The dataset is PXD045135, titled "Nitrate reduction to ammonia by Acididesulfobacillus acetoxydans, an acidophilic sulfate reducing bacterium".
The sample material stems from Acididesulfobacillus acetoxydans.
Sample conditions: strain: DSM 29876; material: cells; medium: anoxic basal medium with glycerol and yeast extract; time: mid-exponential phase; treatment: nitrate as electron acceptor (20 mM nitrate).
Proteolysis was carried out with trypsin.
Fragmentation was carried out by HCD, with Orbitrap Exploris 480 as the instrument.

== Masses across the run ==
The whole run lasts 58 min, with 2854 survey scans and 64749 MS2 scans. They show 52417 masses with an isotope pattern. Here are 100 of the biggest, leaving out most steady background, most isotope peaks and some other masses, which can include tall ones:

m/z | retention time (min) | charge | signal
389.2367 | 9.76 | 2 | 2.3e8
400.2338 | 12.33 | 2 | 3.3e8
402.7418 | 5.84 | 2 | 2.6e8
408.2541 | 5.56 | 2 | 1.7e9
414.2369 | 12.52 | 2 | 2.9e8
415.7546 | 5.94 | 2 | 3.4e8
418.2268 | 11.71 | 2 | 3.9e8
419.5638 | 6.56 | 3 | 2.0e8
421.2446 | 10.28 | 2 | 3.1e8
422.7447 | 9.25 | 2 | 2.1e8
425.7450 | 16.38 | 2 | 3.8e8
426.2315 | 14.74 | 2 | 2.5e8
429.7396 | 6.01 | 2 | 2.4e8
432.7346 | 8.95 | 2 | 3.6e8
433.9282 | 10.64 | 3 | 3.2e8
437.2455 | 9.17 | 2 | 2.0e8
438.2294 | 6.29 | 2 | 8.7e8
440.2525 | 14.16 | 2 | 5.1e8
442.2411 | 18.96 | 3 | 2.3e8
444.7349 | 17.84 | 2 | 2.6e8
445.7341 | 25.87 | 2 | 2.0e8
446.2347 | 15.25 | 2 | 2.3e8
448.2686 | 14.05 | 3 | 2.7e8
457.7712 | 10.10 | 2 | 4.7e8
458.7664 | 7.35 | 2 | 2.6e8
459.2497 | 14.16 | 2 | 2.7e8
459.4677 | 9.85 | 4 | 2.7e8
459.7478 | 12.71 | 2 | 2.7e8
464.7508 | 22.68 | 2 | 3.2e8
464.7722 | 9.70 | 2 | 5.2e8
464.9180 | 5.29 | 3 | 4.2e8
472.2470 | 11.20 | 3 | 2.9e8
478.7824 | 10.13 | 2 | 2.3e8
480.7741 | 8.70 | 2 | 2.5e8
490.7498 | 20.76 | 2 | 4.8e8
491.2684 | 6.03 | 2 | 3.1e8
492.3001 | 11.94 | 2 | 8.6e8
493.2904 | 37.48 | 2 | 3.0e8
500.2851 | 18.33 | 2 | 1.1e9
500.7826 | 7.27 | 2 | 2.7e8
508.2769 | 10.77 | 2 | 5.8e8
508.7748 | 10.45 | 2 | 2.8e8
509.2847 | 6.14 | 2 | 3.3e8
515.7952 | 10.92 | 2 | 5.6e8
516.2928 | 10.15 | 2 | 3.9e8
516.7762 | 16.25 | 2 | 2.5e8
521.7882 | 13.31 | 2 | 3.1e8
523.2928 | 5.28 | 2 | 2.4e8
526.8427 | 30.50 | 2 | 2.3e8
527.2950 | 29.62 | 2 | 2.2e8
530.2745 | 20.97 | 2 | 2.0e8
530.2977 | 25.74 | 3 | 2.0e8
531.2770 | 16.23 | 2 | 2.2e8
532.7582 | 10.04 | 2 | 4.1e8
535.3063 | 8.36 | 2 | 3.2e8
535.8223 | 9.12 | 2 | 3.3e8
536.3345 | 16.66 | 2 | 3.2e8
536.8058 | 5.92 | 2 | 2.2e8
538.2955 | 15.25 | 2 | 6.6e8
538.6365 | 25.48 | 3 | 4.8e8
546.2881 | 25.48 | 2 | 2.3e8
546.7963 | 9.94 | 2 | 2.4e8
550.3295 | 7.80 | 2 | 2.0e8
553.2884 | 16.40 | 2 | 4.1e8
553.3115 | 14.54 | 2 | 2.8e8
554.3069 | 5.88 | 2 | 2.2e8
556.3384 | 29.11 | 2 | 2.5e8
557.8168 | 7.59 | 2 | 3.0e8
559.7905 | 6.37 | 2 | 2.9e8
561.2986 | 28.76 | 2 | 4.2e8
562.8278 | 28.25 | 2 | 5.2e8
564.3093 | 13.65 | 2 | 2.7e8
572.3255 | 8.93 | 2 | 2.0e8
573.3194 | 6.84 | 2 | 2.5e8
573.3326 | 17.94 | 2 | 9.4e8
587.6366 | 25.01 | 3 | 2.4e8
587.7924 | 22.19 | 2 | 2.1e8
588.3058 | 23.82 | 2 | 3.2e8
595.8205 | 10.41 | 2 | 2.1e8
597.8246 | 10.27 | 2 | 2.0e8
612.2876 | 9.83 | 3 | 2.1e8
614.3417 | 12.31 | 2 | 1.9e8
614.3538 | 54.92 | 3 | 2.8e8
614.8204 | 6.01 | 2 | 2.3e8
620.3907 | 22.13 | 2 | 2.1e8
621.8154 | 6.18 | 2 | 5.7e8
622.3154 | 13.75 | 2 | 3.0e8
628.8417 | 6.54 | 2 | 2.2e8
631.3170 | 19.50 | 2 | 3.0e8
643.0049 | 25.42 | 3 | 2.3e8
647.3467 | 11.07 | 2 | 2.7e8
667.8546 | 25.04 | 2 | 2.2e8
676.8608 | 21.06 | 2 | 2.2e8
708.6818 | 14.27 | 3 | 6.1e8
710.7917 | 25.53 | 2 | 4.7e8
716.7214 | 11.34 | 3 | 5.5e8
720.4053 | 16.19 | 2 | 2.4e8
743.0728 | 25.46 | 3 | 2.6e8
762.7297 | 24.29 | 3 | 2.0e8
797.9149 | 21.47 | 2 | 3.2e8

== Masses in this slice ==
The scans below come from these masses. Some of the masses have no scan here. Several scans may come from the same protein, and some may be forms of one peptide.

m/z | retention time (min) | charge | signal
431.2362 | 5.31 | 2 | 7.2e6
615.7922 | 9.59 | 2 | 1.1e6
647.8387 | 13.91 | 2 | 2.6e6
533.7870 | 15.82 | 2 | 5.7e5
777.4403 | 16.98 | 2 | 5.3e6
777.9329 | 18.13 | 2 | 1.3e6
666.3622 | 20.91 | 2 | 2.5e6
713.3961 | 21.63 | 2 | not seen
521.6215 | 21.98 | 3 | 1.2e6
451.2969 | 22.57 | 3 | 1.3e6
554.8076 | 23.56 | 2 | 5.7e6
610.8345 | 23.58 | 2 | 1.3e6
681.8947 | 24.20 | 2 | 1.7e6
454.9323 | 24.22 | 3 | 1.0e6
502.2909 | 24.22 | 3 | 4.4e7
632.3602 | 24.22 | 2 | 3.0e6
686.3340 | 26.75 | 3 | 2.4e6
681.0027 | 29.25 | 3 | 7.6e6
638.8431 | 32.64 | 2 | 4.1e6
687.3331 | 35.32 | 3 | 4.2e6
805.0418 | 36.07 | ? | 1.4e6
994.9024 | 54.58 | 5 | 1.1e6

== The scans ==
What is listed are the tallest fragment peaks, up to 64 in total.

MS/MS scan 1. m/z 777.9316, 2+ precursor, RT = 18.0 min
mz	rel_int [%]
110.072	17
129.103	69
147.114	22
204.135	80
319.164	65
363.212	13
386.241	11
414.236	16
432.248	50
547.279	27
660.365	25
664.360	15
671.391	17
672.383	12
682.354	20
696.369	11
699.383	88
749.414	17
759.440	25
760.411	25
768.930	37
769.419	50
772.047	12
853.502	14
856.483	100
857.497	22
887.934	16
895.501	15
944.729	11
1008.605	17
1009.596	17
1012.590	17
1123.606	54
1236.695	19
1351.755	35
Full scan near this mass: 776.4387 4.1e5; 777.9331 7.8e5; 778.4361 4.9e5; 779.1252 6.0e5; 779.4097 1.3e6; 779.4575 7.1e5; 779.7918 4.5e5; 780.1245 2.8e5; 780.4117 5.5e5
Peak identities: 129.103 is y1-H2O | 147.114 is y1 | 204.135 is y2 | 319.164 is y3 | 414.236 is y4-H2O | 432.248 is y4 | 547.279 is y5 | 660.365 is y6 | 671.391 is a7 | 682.354 is b7-NH3 | 696.369 is b14-NH3++ | 699.383 is b7 | 759.440 is y7 | 768.930 is precursor-H2O++ | 769.419 is precursor-NH3++ | 856.483 is y8 | 895.501 is b9 | 1008.605 is b10 | 1012.590 is y10 | 1123.606 is b11 | 1236.695 is b12 | 1351.755 is b13
ID: KTGQQGVPVIDIN[+0.9840]GK [very high, 99%]

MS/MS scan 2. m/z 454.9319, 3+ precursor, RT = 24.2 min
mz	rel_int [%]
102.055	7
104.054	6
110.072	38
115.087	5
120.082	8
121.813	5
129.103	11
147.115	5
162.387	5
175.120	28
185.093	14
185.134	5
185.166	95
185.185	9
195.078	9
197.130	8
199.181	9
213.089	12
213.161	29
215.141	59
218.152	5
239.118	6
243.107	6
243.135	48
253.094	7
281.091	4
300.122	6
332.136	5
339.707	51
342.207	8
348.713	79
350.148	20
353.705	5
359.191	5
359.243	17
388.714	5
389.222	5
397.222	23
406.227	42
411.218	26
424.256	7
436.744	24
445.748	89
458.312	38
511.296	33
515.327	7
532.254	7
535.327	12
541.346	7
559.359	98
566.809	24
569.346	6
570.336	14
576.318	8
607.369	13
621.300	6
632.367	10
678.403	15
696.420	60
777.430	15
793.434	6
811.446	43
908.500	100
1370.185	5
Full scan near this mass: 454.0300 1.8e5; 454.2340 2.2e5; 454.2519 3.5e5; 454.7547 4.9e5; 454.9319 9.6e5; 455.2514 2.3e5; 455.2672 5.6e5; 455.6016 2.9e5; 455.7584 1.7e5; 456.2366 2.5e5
Peak identities: 102.055 is immonium E | 110.072 is immonium H | 175.120 is y1 | 185.093 is PD-CO internal | 185.166 is a2 | 213.089 is PD internal | 213.161 is b2 | 215.141 is LE-CO internal | 243.135 is LE internal | 253.094 is DH internal | 339.707 is y6-H2O++ | 342.207 is b3 | 348.713 is y6++ | 350.148 is PDH internal | 359.243 is y3 | 397.222 is y7-H2O++ | 406.227 is y7++ | 445.748 is y8-H2O++ | 458.312 is y4 | 511.296 is y9++ | 541.346 is y5-H2O | 559.359 is y5 | 566.809 is y10-H2O++ | 621.300 is PDHTVA internal | 632.367 is y11++ | 678.403 is y6-H2O | 696.420 is y6 | 793.434 is y7-H2O | 811.446 is y7 | 908.500 is y8
ID: VLEIPDHTVAIR [very high, 99%]

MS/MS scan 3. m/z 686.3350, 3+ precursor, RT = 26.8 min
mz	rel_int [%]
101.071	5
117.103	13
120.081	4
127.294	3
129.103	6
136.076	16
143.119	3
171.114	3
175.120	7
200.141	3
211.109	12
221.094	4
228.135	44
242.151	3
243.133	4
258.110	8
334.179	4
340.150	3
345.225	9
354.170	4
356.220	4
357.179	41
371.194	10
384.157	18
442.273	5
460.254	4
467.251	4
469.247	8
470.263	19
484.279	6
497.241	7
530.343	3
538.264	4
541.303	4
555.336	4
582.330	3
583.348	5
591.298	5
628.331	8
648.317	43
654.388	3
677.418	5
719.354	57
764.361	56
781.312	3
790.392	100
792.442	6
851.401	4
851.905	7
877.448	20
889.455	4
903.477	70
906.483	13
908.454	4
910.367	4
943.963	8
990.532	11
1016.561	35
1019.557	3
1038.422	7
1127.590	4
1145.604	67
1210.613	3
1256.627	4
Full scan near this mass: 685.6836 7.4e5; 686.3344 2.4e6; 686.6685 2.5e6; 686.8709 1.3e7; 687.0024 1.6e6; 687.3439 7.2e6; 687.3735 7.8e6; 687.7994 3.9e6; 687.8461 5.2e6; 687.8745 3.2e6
Peak identities: 101.071 is immonium Q | 120.081 is immonium F | 175.120 is y1 | 530.343 is y4 | 677.418 is y5 | 781.312 is b6 | 792.442 is y6 | 889.455 is y7-NH3 | 906.483 is y7 | 910.367 is b7 | 1019.557 is y8 | 1038.422 is b8
ID: KENM[+15.9949]DFEQINDFLNKR [high, 90%]
Apparently also in the isolation window: VQELLAAGMDVAR, charge 2, m/z 686.87; its peaks: 228.135 is b2 | 345.225 is y3 | 357.179 is b3 | 460.254 is y4 | 470.263 is b4 | 583.348 is b5 | 591.298 is y5 | 648.317 is y6 | 654.388 is b6 | 719.354 is y7 | 790.392 is y8 | 903.477 is y9 | 1016.561 is y10 | 1145.604 is y11

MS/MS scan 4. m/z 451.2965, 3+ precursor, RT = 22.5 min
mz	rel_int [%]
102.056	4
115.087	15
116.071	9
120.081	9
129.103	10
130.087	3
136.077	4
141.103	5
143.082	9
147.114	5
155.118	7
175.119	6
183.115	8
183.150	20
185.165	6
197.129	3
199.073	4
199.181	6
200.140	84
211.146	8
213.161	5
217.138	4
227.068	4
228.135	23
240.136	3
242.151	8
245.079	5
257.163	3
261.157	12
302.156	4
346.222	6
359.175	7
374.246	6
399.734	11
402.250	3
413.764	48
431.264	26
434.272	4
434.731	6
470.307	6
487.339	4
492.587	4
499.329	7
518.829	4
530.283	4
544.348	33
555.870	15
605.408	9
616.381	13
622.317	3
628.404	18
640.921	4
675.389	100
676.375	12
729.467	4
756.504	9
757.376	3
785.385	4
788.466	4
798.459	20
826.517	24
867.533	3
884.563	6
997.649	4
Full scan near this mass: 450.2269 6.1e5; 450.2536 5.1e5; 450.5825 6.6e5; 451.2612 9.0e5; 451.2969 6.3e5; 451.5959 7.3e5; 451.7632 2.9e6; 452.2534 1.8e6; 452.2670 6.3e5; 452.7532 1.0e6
Peak identities: 115.087 is a2 | 129.103 is y1-H2O | 130.087 is y1-NH3 | 143.082 is b2 | 147.114 is y1 | 242.151 is b3 | 434.272 is y8-NH3++ | 499.329 is y9++ | 555.870 is y10++ | 605.408 is y11++ | 628.404 is y6 | 640.921 is y12++ | 756.504 is y7 | 867.533 is y8-NH3 | 884.563 is y8 | 997.649 is y9
ID: AAVLLQKPLASLK [very high, 99%]
Apparently also in the isolation window: NIMIGLGGK, charge 2, m/z 451.76; its peaks: 228.135 is b2 | 261.157 is y3 | 359.175 is b3 | 374.246 is y4 | 431.264 is y5 | 544.348 is y6 | 675.389 is y7

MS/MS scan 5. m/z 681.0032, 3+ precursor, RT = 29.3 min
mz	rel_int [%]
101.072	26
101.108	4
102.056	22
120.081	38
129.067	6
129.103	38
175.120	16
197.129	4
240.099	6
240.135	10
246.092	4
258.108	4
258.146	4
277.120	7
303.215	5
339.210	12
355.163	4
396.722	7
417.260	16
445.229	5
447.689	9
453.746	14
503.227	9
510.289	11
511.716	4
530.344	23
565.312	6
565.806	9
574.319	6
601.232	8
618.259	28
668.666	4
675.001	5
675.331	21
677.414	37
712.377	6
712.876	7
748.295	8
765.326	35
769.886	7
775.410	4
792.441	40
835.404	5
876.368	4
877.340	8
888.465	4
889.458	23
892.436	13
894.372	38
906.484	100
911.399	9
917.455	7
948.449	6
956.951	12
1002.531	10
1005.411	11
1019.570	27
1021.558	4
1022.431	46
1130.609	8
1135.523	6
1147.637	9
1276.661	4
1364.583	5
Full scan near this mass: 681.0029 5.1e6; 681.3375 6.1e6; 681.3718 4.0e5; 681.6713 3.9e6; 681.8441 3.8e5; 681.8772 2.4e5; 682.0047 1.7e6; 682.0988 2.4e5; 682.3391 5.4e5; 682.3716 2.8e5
Relative to scan 3, the neutral mass is about 16.00 Da lighter. Shared peaks include scan 3's y1, y4, y5, y6, y7 and y8. Moved by the same mass: that scan's b6 to 765.326, b7 to 894.372, b8 to 1022.431.
Peak identities: 101.072 is immonium Q | 101.108 is a1 | 102.056 is immonium E | 120.081 is immonium F | 175.120 is y1 | 240.099 is EQ-H2O internal | 240.135 is b2-H2O | 246.092 is NM internal | 258.108 is EQ internal | 258.146 is b2 | 277.120 is FE internal | 303.215 is y2 | 339.210 is y5++ | 355.163 is b3-NH3 | 396.722 is y6++ | 417.260 is y3 | 445.229 is y7-NH3++ | 447.689 is b7++ | 453.746 is y7++ | 503.227 is b4 | 510.289 is y8++ | 511.716 is b8++ | 530.344 is y4 | 565.312 is y9-H2O++ | 565.806 is y9-NH3++ | 574.319 is y9++ | 601.232 is b5-NH3 | 618.259 is b5 | 675.001 is precursor-H2O+++ | 675.331 is precursor-NH3+++ | 677.414 is y5 | 712.377 is y11++ | 712.876 is y11++ isotope | 748.295 is b6-NH3 | 765.326 is b6 | 769.886 is y12++ | 775.410 is y6-NH3 | 792.441 is y6 | 835.404 is y13++ | 876.368 is b7-H2O | 877.340 is b7-NH3 | 889.458 is y7-NH3 | 892.436 is y14++ | 894.372 is b7 | 906.484 is y7 | 956.951 is y15++ | 1005.411 is b8-NH3 | 1019.570 is y8 | 1022.431 is b8 | 1130.609 is y9-NH3 | 1135.523 is b9 | 1147.637 is y9 | 1276.661 is y10 | 1364.583 is b11
ID: KENMDFEQINDFLNKR [very high, 99%]

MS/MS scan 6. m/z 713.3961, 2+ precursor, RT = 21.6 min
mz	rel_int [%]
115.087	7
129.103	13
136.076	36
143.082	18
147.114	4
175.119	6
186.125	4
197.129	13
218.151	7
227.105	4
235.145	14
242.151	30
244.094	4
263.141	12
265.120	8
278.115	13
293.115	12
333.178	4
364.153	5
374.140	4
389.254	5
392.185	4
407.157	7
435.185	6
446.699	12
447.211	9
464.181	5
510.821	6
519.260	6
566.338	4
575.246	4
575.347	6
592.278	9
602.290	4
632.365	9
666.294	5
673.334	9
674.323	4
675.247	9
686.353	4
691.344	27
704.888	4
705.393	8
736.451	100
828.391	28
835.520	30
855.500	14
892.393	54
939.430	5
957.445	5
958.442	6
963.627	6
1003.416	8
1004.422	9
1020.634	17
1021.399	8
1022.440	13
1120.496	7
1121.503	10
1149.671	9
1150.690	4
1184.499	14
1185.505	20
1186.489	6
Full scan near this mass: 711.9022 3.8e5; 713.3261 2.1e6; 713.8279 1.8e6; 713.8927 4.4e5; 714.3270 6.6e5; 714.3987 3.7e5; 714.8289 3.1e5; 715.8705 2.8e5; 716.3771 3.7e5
Peak identities: 129.103 is y1-H2O | 147.114 is y1 | 186.125 is y2-H2O | 704.888 is precursor-NH3++ | 855.500 is y8
ID: TGQQGVPVIDINGK [low, 60%]
Apparently also in the isolation window: AAVYEPEM[+15.9949]WDAK, charge 2, m/z 713.33; its peaks: 143.082 is b2 | 218.151 is y2 | 242.151 is b3 | 333.178 is y3 | 519.260 is y4 | 666.294 is y5 | 1184.499 is y9

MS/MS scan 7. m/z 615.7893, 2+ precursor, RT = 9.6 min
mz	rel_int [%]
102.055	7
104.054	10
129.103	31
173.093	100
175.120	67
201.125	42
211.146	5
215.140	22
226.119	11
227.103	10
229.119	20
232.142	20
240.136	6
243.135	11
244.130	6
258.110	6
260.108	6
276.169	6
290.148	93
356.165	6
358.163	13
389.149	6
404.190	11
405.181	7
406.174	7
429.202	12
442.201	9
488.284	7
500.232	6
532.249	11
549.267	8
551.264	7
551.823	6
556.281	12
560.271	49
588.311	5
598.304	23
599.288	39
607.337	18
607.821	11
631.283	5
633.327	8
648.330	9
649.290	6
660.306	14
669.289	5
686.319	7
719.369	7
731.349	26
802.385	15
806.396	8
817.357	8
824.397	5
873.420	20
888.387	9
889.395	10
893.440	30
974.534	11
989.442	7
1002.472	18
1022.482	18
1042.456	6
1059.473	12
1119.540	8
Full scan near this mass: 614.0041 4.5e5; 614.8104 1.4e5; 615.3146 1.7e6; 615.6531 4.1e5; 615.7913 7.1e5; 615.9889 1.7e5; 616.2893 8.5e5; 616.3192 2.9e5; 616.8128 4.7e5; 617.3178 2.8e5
Peak identities: 102.055 is immonium E | 175.120 is y1 | 201.125 is a2 | 229.119 is b2 | 232.142 is y2 | 358.163 is b3 | 404.190 is y4 | 429.202 is b4 | 500.232 is b5 | 532.249 is y5 | 549.267 is y11-H2O++ | 660.306 is y6 | 731.349 is y7 | 802.385 is y8 | 873.420 is y9 | 1002.472 is y10
ID: DIEAAAQQGN[+0.9840]GR [high, 95%]

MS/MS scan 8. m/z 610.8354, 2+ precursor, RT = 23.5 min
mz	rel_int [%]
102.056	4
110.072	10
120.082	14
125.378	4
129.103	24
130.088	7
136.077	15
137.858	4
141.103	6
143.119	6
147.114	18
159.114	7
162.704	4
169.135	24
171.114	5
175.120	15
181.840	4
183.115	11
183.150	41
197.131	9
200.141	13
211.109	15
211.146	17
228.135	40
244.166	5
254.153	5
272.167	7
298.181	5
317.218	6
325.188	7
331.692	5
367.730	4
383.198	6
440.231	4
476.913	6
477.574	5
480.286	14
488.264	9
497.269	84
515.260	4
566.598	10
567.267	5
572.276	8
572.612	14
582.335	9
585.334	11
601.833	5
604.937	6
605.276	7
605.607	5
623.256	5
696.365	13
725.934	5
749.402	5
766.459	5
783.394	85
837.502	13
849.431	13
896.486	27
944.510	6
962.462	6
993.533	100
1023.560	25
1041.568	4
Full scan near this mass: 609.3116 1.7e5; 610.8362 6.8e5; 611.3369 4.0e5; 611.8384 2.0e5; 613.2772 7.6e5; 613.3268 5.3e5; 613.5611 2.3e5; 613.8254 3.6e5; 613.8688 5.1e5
Peak identities: 102.056 is immonium E | 129.103 is y1-H2O | 130.088 is y1-NH3 | 136.077 is immonium Y | 143.119 is GL-CO internal | 147.114 is y1 | 171.114 is GL internal | 183.150 is PL-CO internal | 200.141 is a2 | 211.109 is b2-NH3 | 211.146 is PL internal | 228.135 is b2 | 298.181 is PLS internal | 317.218 is y3 | 325.188 is b3 | 383.198 is y7-H2O++ | 440.231 is y8-NH3++ | 480.286 is y4 | 488.264 is y9-H2O++ | 497.269 is y9++ | 601.833 is precursor-H2O++ | 696.365 is y6 | 783.394 is y7 | 896.486 is y8 | 993.533 is y9
ID: INPLSSEYGLK [very high, 99%]

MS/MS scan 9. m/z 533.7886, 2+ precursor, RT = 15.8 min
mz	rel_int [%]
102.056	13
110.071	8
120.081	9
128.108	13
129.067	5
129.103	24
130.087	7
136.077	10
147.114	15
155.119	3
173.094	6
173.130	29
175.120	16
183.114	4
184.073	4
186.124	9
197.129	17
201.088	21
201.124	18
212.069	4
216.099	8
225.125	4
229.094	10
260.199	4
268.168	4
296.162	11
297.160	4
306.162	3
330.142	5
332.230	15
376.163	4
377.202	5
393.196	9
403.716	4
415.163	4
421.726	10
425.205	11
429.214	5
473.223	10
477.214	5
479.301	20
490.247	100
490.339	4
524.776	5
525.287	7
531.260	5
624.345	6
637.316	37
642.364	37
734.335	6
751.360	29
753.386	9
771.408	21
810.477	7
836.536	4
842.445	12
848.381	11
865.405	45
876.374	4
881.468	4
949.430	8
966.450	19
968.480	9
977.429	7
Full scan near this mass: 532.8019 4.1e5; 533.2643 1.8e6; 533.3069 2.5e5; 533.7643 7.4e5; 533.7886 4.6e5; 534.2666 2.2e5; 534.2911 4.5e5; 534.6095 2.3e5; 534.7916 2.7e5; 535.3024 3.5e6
Peak identities: 102.056 is immonium E | 120.081 is immonium F | 129.103 is y1-H2O | 130.087 is y1-NH3 | 147.114 is y1 | 479.301 is y4 | 524.776 is precursor-H2O++
ID: TGERGSGKFK [low, 50%]
Apparently also in the isolation window: VTNNFPSMR, charge 2, m/z 533.26; its peaks: 175.120 is y1 | 201.124 is b2 | 490.247 is y4 | 637.316 is y5 | 751.360 is y6 | 966.450 is y8

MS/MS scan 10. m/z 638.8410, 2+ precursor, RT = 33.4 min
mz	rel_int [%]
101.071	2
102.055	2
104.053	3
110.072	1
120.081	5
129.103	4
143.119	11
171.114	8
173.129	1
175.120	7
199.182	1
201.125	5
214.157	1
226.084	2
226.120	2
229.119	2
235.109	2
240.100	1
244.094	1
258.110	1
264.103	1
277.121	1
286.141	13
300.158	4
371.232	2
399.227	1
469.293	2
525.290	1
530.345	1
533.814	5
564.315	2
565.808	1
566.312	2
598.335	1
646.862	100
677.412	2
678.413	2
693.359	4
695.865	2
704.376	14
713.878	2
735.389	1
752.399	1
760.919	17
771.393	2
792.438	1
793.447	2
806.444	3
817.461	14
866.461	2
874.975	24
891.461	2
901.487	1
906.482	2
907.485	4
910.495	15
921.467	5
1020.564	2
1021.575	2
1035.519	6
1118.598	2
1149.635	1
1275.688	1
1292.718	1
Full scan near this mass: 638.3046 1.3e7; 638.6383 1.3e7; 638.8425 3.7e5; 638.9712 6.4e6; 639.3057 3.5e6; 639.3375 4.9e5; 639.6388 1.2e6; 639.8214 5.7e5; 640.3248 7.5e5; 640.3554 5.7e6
Compared with scan 5, this peptide measures about 764.32 Da lighter. Recurring here: scan 5's y1, y4, y5, y6 and y7. Shifted by that mass: scan 5's b8 to 258.110 (b2 here).
Peak identities: 101.071 is immonium Q | 102.055 is a1 | 120.081 is immonium F | 175.120 is y1 | 240.100 is b2-H2O | 258.110 is b2 | 530.345 is y4 | 565.808 is y9-NH3++ | 677.412 is y5 | 792.438 is y6 | 906.482 is y7
ID: EQINDFLNKR [high, 90%]

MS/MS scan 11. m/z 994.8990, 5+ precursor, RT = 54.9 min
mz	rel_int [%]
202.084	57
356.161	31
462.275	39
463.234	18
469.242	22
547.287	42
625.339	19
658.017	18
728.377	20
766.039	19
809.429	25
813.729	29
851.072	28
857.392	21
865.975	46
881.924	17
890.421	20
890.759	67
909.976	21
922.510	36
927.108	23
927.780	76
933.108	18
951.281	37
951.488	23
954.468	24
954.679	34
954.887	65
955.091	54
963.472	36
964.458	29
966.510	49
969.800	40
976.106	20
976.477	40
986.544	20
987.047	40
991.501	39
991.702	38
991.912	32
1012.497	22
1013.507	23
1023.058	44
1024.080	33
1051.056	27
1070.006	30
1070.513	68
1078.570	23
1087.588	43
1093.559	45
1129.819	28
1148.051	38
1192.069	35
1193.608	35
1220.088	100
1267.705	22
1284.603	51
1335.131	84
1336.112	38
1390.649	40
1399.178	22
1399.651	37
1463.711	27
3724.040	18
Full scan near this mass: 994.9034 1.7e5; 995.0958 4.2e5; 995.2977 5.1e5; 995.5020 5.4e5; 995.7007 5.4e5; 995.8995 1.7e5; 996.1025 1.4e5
Peak identities: no ion series assigned
ID: unknown

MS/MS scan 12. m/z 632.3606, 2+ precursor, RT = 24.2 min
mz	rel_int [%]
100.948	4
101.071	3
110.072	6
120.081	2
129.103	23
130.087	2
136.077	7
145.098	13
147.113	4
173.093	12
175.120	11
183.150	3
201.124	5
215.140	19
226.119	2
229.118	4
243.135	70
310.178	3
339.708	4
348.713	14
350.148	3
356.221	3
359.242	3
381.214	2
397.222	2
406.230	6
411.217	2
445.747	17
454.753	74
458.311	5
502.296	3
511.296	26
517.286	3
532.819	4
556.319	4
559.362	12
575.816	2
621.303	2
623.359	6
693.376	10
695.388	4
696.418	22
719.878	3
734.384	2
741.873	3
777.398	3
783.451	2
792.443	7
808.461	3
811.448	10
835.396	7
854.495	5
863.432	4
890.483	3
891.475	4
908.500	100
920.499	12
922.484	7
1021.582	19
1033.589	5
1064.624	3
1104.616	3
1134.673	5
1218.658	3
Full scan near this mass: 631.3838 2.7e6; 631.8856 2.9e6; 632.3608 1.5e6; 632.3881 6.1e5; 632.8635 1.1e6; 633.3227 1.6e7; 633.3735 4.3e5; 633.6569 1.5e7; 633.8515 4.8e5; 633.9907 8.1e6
Relative to scan 2, the neutral mass is about 99.07 Da lighter. The two peak together, so the shorter may have broken off the longer in the ion source. The peaks in common include that scan's y4, y5, y6, y6++, y7, y7++, y8 and y9++. Moved by the same mass: scan 2's b3 to 243.135 (b2 here).
Peak identities: 110.072 is immonium H | 175.120 is y1 | 201.124 is TV internal | 215.140 is a2 | 243.135 is b2 | 339.708 is y6-H2O++ | 348.713 is y6++ | 350.148 is PDH internal | 356.221 is b3 | 359.242 is y3 | 397.222 is y7-H2O++ | 406.230 is y7++ | 445.747 is y8-H2O++ | 454.753 is y8++ | 458.311 is y4 | 502.296 is y9-H2O++ | 511.296 is y9++ | 559.362 is y5 | 575.816 is y10++ | 621.303 is PDHTVA internal | 623.359 is precursor-H2O++ | 696.418 is y6 | 811.448 is y7 | 890.483 is y8-H2O | 891.475 is y8-NH3 | 908.500 is y8 | 1021.582 is y9
ID: LEIPDHTVAIR [very high, 99%]

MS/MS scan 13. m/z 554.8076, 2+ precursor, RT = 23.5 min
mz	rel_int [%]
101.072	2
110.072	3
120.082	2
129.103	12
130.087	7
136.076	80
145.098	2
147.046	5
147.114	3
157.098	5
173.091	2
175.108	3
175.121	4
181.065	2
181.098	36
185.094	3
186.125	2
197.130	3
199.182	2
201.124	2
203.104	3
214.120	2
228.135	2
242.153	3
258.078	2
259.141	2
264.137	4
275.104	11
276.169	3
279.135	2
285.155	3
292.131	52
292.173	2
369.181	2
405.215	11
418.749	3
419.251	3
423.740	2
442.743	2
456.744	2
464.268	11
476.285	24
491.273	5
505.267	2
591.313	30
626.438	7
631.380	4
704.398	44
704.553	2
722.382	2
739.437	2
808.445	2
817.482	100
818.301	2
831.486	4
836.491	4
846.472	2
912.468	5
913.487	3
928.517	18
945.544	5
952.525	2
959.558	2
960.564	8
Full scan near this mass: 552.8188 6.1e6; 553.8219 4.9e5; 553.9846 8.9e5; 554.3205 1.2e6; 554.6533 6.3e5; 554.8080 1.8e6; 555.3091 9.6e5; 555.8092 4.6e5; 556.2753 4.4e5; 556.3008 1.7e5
Peak identities: 101.072 is immonium Q | 136.076 is immonium Y | 175.121 is y1 | 201.124 is TV internal | 242.153 is QL internal | 259.141 is y2-NH3 | 264.137 is a2 | 275.104 is b2-NH3 | 276.169 is y2 | 292.131 is b2 | 405.215 is b3 | 464.268 is y8-H2O++ | 476.285 is y4 | 591.313 is y5 | 704.398 is y6 | 817.482 is y7 | 928.517 is y8-NH3 | 945.544 is y8
ID: YQLLDTVTR [very high, 99%]

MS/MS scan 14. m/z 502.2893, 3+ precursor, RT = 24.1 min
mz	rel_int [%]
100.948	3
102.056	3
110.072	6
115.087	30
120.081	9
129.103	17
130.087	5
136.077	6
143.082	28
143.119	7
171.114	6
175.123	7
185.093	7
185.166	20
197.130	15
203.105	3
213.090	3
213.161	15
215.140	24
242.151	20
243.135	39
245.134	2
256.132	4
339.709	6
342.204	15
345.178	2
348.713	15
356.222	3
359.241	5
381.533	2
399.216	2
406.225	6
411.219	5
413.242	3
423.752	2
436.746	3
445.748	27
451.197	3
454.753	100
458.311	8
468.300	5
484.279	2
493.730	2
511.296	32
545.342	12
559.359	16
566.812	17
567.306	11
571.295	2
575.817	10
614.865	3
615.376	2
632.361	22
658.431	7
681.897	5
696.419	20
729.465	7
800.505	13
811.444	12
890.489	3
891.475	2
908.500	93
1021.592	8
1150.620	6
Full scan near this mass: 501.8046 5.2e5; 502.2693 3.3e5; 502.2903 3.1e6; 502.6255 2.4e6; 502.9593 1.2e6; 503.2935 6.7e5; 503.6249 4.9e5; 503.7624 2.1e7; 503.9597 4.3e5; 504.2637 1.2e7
Relative to scan 2, the neutral mass is about 142.07 Da heavier. The two peak together, so the shorter may have broken off the longer in the ion source. The peaks in common include scan 2's y5, y6, y6++, y7, y7++, y8, y9++ and y11++. Shifted by that mass: that scan's b3 to 484.279 (b5 here).
Peak identities: 102.056 is immonium E | 110.072 is immonium H | 115.087 is a2 | 143.082 is b2 | 143.119 is AV-CO internal | 171.114 is AV internal | 185.093 is PD-CO internal | 185.166 is VL-CO internal | 213.090 is PD internal | 213.161 is VL internal | 215.140 is LE-CO internal | 242.151 is b3 | 243.135 is LE internal | 339.709 is y6-H2O++ | 342.204 is VLE internal | 348.713 is y6++ | 356.222 is LEI internal | 359.241 is y3 | 406.225 is y7++ | 413.242 is AVLE internal | 445.748 is y8-H2O++ | 451.197 is PDHT internal | 454.753 is y8++ | 458.311 is y4 | 484.279 is b5 | 511.296 is y9++ | 559.359 is y5 | 566.812 is y10-H2O++ | 567.306 is y10-NH3++ | 575.817 is y10++ | 632.361 is y11++ | 681.897 is y12++ | 696.419 is y6 | 811.444 is y7 | 890.489 is y8-H2O | 891.475 is y8-NH3 | 908.500 is y8 | 1021.592 is y9 | 1150.620 is y10
ID: AAVLEIPDHTVAIR [very high, 99%]

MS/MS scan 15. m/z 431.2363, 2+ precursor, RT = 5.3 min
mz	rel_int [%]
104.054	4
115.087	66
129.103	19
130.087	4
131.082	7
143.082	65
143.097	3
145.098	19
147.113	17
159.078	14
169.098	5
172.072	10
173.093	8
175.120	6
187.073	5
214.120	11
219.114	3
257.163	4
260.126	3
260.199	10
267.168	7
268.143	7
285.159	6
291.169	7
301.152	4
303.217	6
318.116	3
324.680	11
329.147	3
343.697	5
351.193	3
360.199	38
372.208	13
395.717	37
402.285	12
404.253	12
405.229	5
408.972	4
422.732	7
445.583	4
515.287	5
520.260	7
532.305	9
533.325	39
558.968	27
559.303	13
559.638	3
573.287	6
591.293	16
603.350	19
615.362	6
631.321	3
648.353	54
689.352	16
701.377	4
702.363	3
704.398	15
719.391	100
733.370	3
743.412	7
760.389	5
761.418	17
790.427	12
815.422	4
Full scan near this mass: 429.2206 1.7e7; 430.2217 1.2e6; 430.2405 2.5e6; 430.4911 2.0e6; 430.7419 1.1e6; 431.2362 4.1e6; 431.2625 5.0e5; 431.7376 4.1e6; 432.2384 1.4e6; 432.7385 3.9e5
Peak identities: 104.054 is immonium M | 115.087 is a2 | 129.103 is y1-H2O | 130.087 is y1-NH3 | 143.082 is b2 | 147.113 is y1 | 159.078 is AD-CO internal | 187.073 is AD internal | 214.120 is b3 | 267.168 is y4++ | 301.152 is a4 | 303.217 is y2 | 318.116 is ADM internal | 324.680 is y5++ | 329.147 is b4 | 351.193 is y6-H2O++ | 360.199 is y6++ | 395.717 is y7++ | 402.285 is y3 | 533.325 is y4 | 631.321 is y5-NH3 | 648.353 is y5 | 701.377 is y6-H2O | 702.363 is y6-NH3 | 719.391 is y6 | 790.427 is y7
ID: AAADMVRK [very high, 99%]

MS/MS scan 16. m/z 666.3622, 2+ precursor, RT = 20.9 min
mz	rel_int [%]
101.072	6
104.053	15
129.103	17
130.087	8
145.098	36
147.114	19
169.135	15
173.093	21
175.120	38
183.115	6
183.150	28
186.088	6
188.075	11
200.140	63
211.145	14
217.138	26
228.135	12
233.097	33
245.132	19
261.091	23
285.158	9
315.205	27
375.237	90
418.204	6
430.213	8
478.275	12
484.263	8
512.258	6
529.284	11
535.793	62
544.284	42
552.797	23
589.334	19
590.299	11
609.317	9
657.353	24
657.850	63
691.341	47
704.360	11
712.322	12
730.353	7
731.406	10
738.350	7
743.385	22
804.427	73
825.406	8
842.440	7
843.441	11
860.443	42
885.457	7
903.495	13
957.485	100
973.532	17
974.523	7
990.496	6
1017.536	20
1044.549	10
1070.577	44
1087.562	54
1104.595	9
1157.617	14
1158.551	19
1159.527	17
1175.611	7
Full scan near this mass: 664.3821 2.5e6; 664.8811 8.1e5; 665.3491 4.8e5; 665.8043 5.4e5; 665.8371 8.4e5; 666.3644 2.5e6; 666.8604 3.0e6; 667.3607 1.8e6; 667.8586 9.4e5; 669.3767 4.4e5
Peak identities: 175.120 is y1 | 183.150 is IP-CO internal | 200.140 is a2 | 211.145 is IP internal | 228.135 is b2 | 245.132 is PF internal | 375.237 is y3 | 535.793 is b9++ | 544.284 is y9-NH3++ | 552.797 is y9++ | 589.334 is y5 | 657.353 is precursor-H2O++ | 657.850 is precursor-NH3++ | 704.360 is y6 | 730.353 is PFRDVD internal | 743.385 is b6 | 842.440 is y7-H2O | 843.441 is y7-NH3 | 957.485 is b8 | 990.496 is y8-NH3 | 1070.577 is b9 | 1087.562 is y9-NH3 | 1104.595 is y9 | 1157.617 is b10
ID: NIPFRDVDISR [very high, 99%]

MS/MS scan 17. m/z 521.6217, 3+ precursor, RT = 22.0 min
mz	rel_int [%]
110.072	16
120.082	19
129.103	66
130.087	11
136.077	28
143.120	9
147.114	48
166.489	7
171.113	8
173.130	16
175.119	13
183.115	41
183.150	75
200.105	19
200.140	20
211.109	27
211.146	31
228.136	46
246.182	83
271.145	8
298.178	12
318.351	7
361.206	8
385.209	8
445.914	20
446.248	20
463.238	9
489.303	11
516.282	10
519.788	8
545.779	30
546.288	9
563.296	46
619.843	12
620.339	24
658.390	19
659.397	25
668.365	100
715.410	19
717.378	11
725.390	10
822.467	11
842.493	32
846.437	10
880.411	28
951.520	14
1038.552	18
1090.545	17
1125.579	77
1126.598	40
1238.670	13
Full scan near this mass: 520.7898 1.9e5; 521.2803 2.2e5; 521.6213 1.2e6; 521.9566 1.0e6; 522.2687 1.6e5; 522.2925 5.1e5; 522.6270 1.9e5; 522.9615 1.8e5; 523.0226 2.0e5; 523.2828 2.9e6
Compared with scan 8, the neutral mass is about 342.19 Da heavier. Shared peaks include scan 8's b2 and y1. Shifted by that mass: that scan's y3 to 659.397 (y6 here), y4 to 822.467 (y7 here), y6 to 1038.552 (y9 here), y7 to 1125.579 (y10 here), y8 to 1238.670 (y11 here).
Peak identities: 129.103 is y1-H2O | 130.087 is y1-NH3 | 136.077 is immonium Y | 143.120 is GL-CO internal | 147.114 is y1 | 171.113 is GL internal | 183.150 is PL-CO internal | 200.140 is a2 | 211.109 is b2-NH3 | 211.146 is PL internal | 228.136 is b2 | 246.182 is y2 | 298.178 is PLS internal | 361.206 is y3 | 385.209 is PLSS internal | 445.914 is y12+++ | 446.248 is y12+++ isotope | 489.303 is y4 | 519.788 is y9++ | 563.296 is y10++ | 619.843 is y11++ | 659.397 is y6 | 668.365 is y12++ | 725.390 is y13++ | 822.467 is y7 | 951.520 is y8 | 1038.552 is y9 | 1125.579 is y10 | 1238.670 is y11
ID: INPLSSEYGLKDVK [very high, 99%]

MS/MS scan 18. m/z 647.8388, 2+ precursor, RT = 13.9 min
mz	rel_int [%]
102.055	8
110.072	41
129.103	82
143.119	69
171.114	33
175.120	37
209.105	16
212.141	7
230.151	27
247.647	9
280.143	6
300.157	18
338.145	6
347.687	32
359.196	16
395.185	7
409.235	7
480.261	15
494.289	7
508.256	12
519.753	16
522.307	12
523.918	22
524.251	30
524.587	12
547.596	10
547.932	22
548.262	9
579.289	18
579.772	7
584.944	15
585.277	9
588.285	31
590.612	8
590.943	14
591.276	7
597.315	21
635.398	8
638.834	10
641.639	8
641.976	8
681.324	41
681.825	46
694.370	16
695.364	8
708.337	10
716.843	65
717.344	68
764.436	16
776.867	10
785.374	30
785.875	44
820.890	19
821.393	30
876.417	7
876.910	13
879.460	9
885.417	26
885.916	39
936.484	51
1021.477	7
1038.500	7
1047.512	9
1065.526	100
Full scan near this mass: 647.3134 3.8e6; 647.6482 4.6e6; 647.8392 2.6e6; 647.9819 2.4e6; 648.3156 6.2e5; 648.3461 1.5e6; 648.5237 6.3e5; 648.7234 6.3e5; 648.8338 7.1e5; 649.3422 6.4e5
Peak identities: 102.055 is immonium E | 175.120 is y1 | 212.141 is b2-H2O | 230.151 is b2 | 359.196 is b3 | 522.307 is y4 | 597.315 is y10++ | 638.834 is precursor-H2O++ | 764.436 is y6 | 879.460 is y7 | 936.484 is y8 | 1047.512 is y9-H2O | 1065.526 is y9
ID: TKEGDEILYAR [very high, 99%]
Apparently also in the isolation window: GIEAHAWHGATDAEYRR, charge 3, m/z 647.31; its peaks: 171.114 is b2 | 300.157 is b3 | 494.289 is y3 | 508.256 is b5 | 579.289 is b6 | 694.370 is y5 | 1038.500 is y9

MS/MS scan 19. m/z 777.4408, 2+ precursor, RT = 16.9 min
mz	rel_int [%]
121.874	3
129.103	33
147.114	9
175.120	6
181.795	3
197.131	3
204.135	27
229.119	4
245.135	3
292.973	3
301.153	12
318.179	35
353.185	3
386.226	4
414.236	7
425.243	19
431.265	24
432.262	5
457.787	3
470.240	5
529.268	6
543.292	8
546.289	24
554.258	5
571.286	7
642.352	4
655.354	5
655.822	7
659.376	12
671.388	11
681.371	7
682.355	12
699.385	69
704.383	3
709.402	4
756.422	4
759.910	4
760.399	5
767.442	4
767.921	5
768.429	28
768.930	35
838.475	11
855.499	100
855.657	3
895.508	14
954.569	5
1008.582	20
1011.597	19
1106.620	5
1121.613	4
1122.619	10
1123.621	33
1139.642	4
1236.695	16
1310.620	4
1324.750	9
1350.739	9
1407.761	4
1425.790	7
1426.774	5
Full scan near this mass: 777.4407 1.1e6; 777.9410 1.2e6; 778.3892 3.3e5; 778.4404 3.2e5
Compared with scan 1, this peptide measures about 0.98 Da lighter. The peaks in common include scan 1's b7, b9, b10, b11, b12, y1 and y2. Moved by the same mass: that scan's y3 to 318.179, y4 to 431.265, y5 to 546.289, y6 to 659.376, y8 to 855.499.
Peak identities: 129.103 is y1-H2O | 147.114 is y1 | 197.131 is VP internal | 204.135 is y2 | 229.119 is ID internal | 301.153 is y3-NH3 | 318.179 is y3 | 414.236 is y4-NH3 | 425.243 is PVID internal | 431.265 is y4 | 529.268 is y5-NH3 | 543.292 is b5 | 546.289 is y5 | 642.352 is y6-NH3 | 659.376 is y6 | 671.388 is a7 | 681.371 is b7-H2O | 682.355 is b7-NH3 | 699.385 is b7 | 704.383 is b14++ | 768.429 is precursor-H2O++ | 768.930 is precursor-NH3++ | 838.475 is y8-NH3 | 855.499 is y8 | 895.508 is b9 | 954.569 is y9 | 1008.582 is b10 | 1011.597 is y10 | 1121.613 is y11-H2O | 1122.619 is y11-NH3 | 1123.621 is b11 | 1139.642 is y11 | 1236.695 is b12 | 1324.750 is y13 | 1350.739 is b13 | 1407.761 is b14 | 1425.790 is y14
ID: KTGQQGVPVIDINGK [very high, 99%]

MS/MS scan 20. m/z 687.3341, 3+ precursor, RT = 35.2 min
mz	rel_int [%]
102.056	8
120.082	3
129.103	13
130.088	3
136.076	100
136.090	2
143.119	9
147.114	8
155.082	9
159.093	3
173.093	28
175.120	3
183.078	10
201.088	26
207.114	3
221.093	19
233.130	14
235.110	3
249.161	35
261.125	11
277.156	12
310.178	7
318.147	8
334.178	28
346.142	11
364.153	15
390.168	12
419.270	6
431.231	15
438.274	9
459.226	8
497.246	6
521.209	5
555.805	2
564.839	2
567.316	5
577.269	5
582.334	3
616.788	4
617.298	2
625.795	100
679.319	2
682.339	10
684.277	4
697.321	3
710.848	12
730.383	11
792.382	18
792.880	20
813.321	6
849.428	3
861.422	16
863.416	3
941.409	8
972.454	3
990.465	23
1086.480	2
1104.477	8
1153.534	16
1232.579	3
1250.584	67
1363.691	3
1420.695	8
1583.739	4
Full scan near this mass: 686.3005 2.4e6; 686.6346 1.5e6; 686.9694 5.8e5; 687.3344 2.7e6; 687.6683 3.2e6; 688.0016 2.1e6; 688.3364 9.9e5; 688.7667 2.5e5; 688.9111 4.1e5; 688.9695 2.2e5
Peak identities: 102.056 is a1 | 129.103 is y1-H2O | 130.088 is y1-NH3 | 136.076 is immonium Y | 147.114 is y1 | 173.093 is a2 | 183.078 is b2-H2O | 201.088 is b2 | 207.114 is AY-CO internal | 221.093 is YG internal | 233.130 is PY-CO internal | 235.110 is AY internal | 249.161 is YI-CO internal | 261.125 is PY internal | 277.156 is YI internal | 310.178 is y2 | 334.178 is IYG internal | 346.142 is b3-H2O | 364.153 is b3 | 390.168 is PYE internal | 431.231 is YGLP internal | 438.274 is y3 | 459.226 is b4-H2O | 497.246 is YIYG internal | 521.209 is PYEM internal | 567.316 is y4 | 577.269 is y8++ | 616.788 is y9-H2O++ | 625.795 is y9++ | 679.319 is b6-H2O | 682.339 is y10++ | 684.277 is PYEMY internal | 697.321 is b6 | 710.848 is y11++ | 730.383 is y5 | 792.382 is y12++ | 792.880 is y12++ isotope | 813.321 is PYEMYE internal | 861.422 is y6 | 972.454 is y7-H2O | 990.465 is y7 | 1153.534 is y8 | 1232.579 is y9-H2O | 1250.584 is y9 | 1420.695 is y11
ID: EAYIYGLPYEMYEKYK [very high, 99%]

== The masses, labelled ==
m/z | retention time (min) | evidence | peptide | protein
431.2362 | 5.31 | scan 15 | AAADMVRK | Glutaredoxin (A0A8S0WZ48)
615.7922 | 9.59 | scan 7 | DIEAAAQQGN[+0.9840]GR | ackA
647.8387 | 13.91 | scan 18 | TKEGDEILYAR | Citrate lyase beta subunit-like (A0A8S0WZH4)
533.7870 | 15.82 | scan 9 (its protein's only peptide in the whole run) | TGERGSGKFK (only a guess) | Molybdopterin oxidoreductase Fe4S4 domain protein (A0A8S0WQ91), if the peptide is right (rests on one peptide)
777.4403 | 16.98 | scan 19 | KTGQQGVPVIDINGK | Glutaredoxin (A0A8S0WZ48)
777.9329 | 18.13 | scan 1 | KTGQQGVPVIDIN[+0.9840]GK | Glutaredoxin (A0A8S0WZ48)
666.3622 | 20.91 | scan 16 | NIPFRDVDISR | Glutaredoxin (A0A8S0WZ48)
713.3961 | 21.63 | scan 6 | TGQQGVPVIDINGK (uncertain) | Glutaredoxin (A0A8S0WZ48), if the peptide is right
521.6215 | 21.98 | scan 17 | INPLSSEYGLKDVK | Citrate lyase beta subunit-like (A0A8S0WZH4)
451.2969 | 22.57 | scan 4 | AAVLLQKPLASLK | ackA
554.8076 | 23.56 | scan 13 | YQLLDTVTR | ackA
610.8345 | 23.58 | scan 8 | INPLSSEYGLK | Citrate lyase beta subunit-like (A0A8S0WZH4)
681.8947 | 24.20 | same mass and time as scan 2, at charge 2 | VLEIPDHTVAIR | ackA
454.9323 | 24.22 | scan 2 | VLEIPDHTVAIR | ackA
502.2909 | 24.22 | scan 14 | AAVLEIPDHTVAIR | ackA
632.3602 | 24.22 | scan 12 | LEIPDHTVAIR | ackA
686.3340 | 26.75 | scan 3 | KENM[+15.9949]DFEQINDFLNKR | ackA
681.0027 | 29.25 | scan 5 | KENMDFEQINDFLNKR | ackA
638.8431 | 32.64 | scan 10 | EQINDFLNKR | ackA
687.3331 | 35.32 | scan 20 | EAYIYGLPYEMYEKYK | ackA
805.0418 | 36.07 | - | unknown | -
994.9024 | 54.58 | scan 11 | unknown | -

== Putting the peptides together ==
- Scans 1, 15, 16 and 19: 3 peptides of Glutaredoxin (DEACI_2470, A0A8S0WZ48). These scans cover residues 25-35 and 39-60 of its 78 residues. Scan 6 may belong here too.
- Scans 2, 3, 4, 5, 7, 10, 12, 13, 14 and 20: 9 peptides of Acetate kinase (ackA, A0A8S0Y446). These scans cover residues 15-23, 52-65, 158-173, 191-203, 256-271 and 286-297 of its 399 residues.
- Scans 8, 17 and 18: 3 peptides of Citrate lyase beta subunit-like (DEACI_2622, A0A8S0WZH4). These scans cover residues 68-81 and 166-176 of its 248 residues.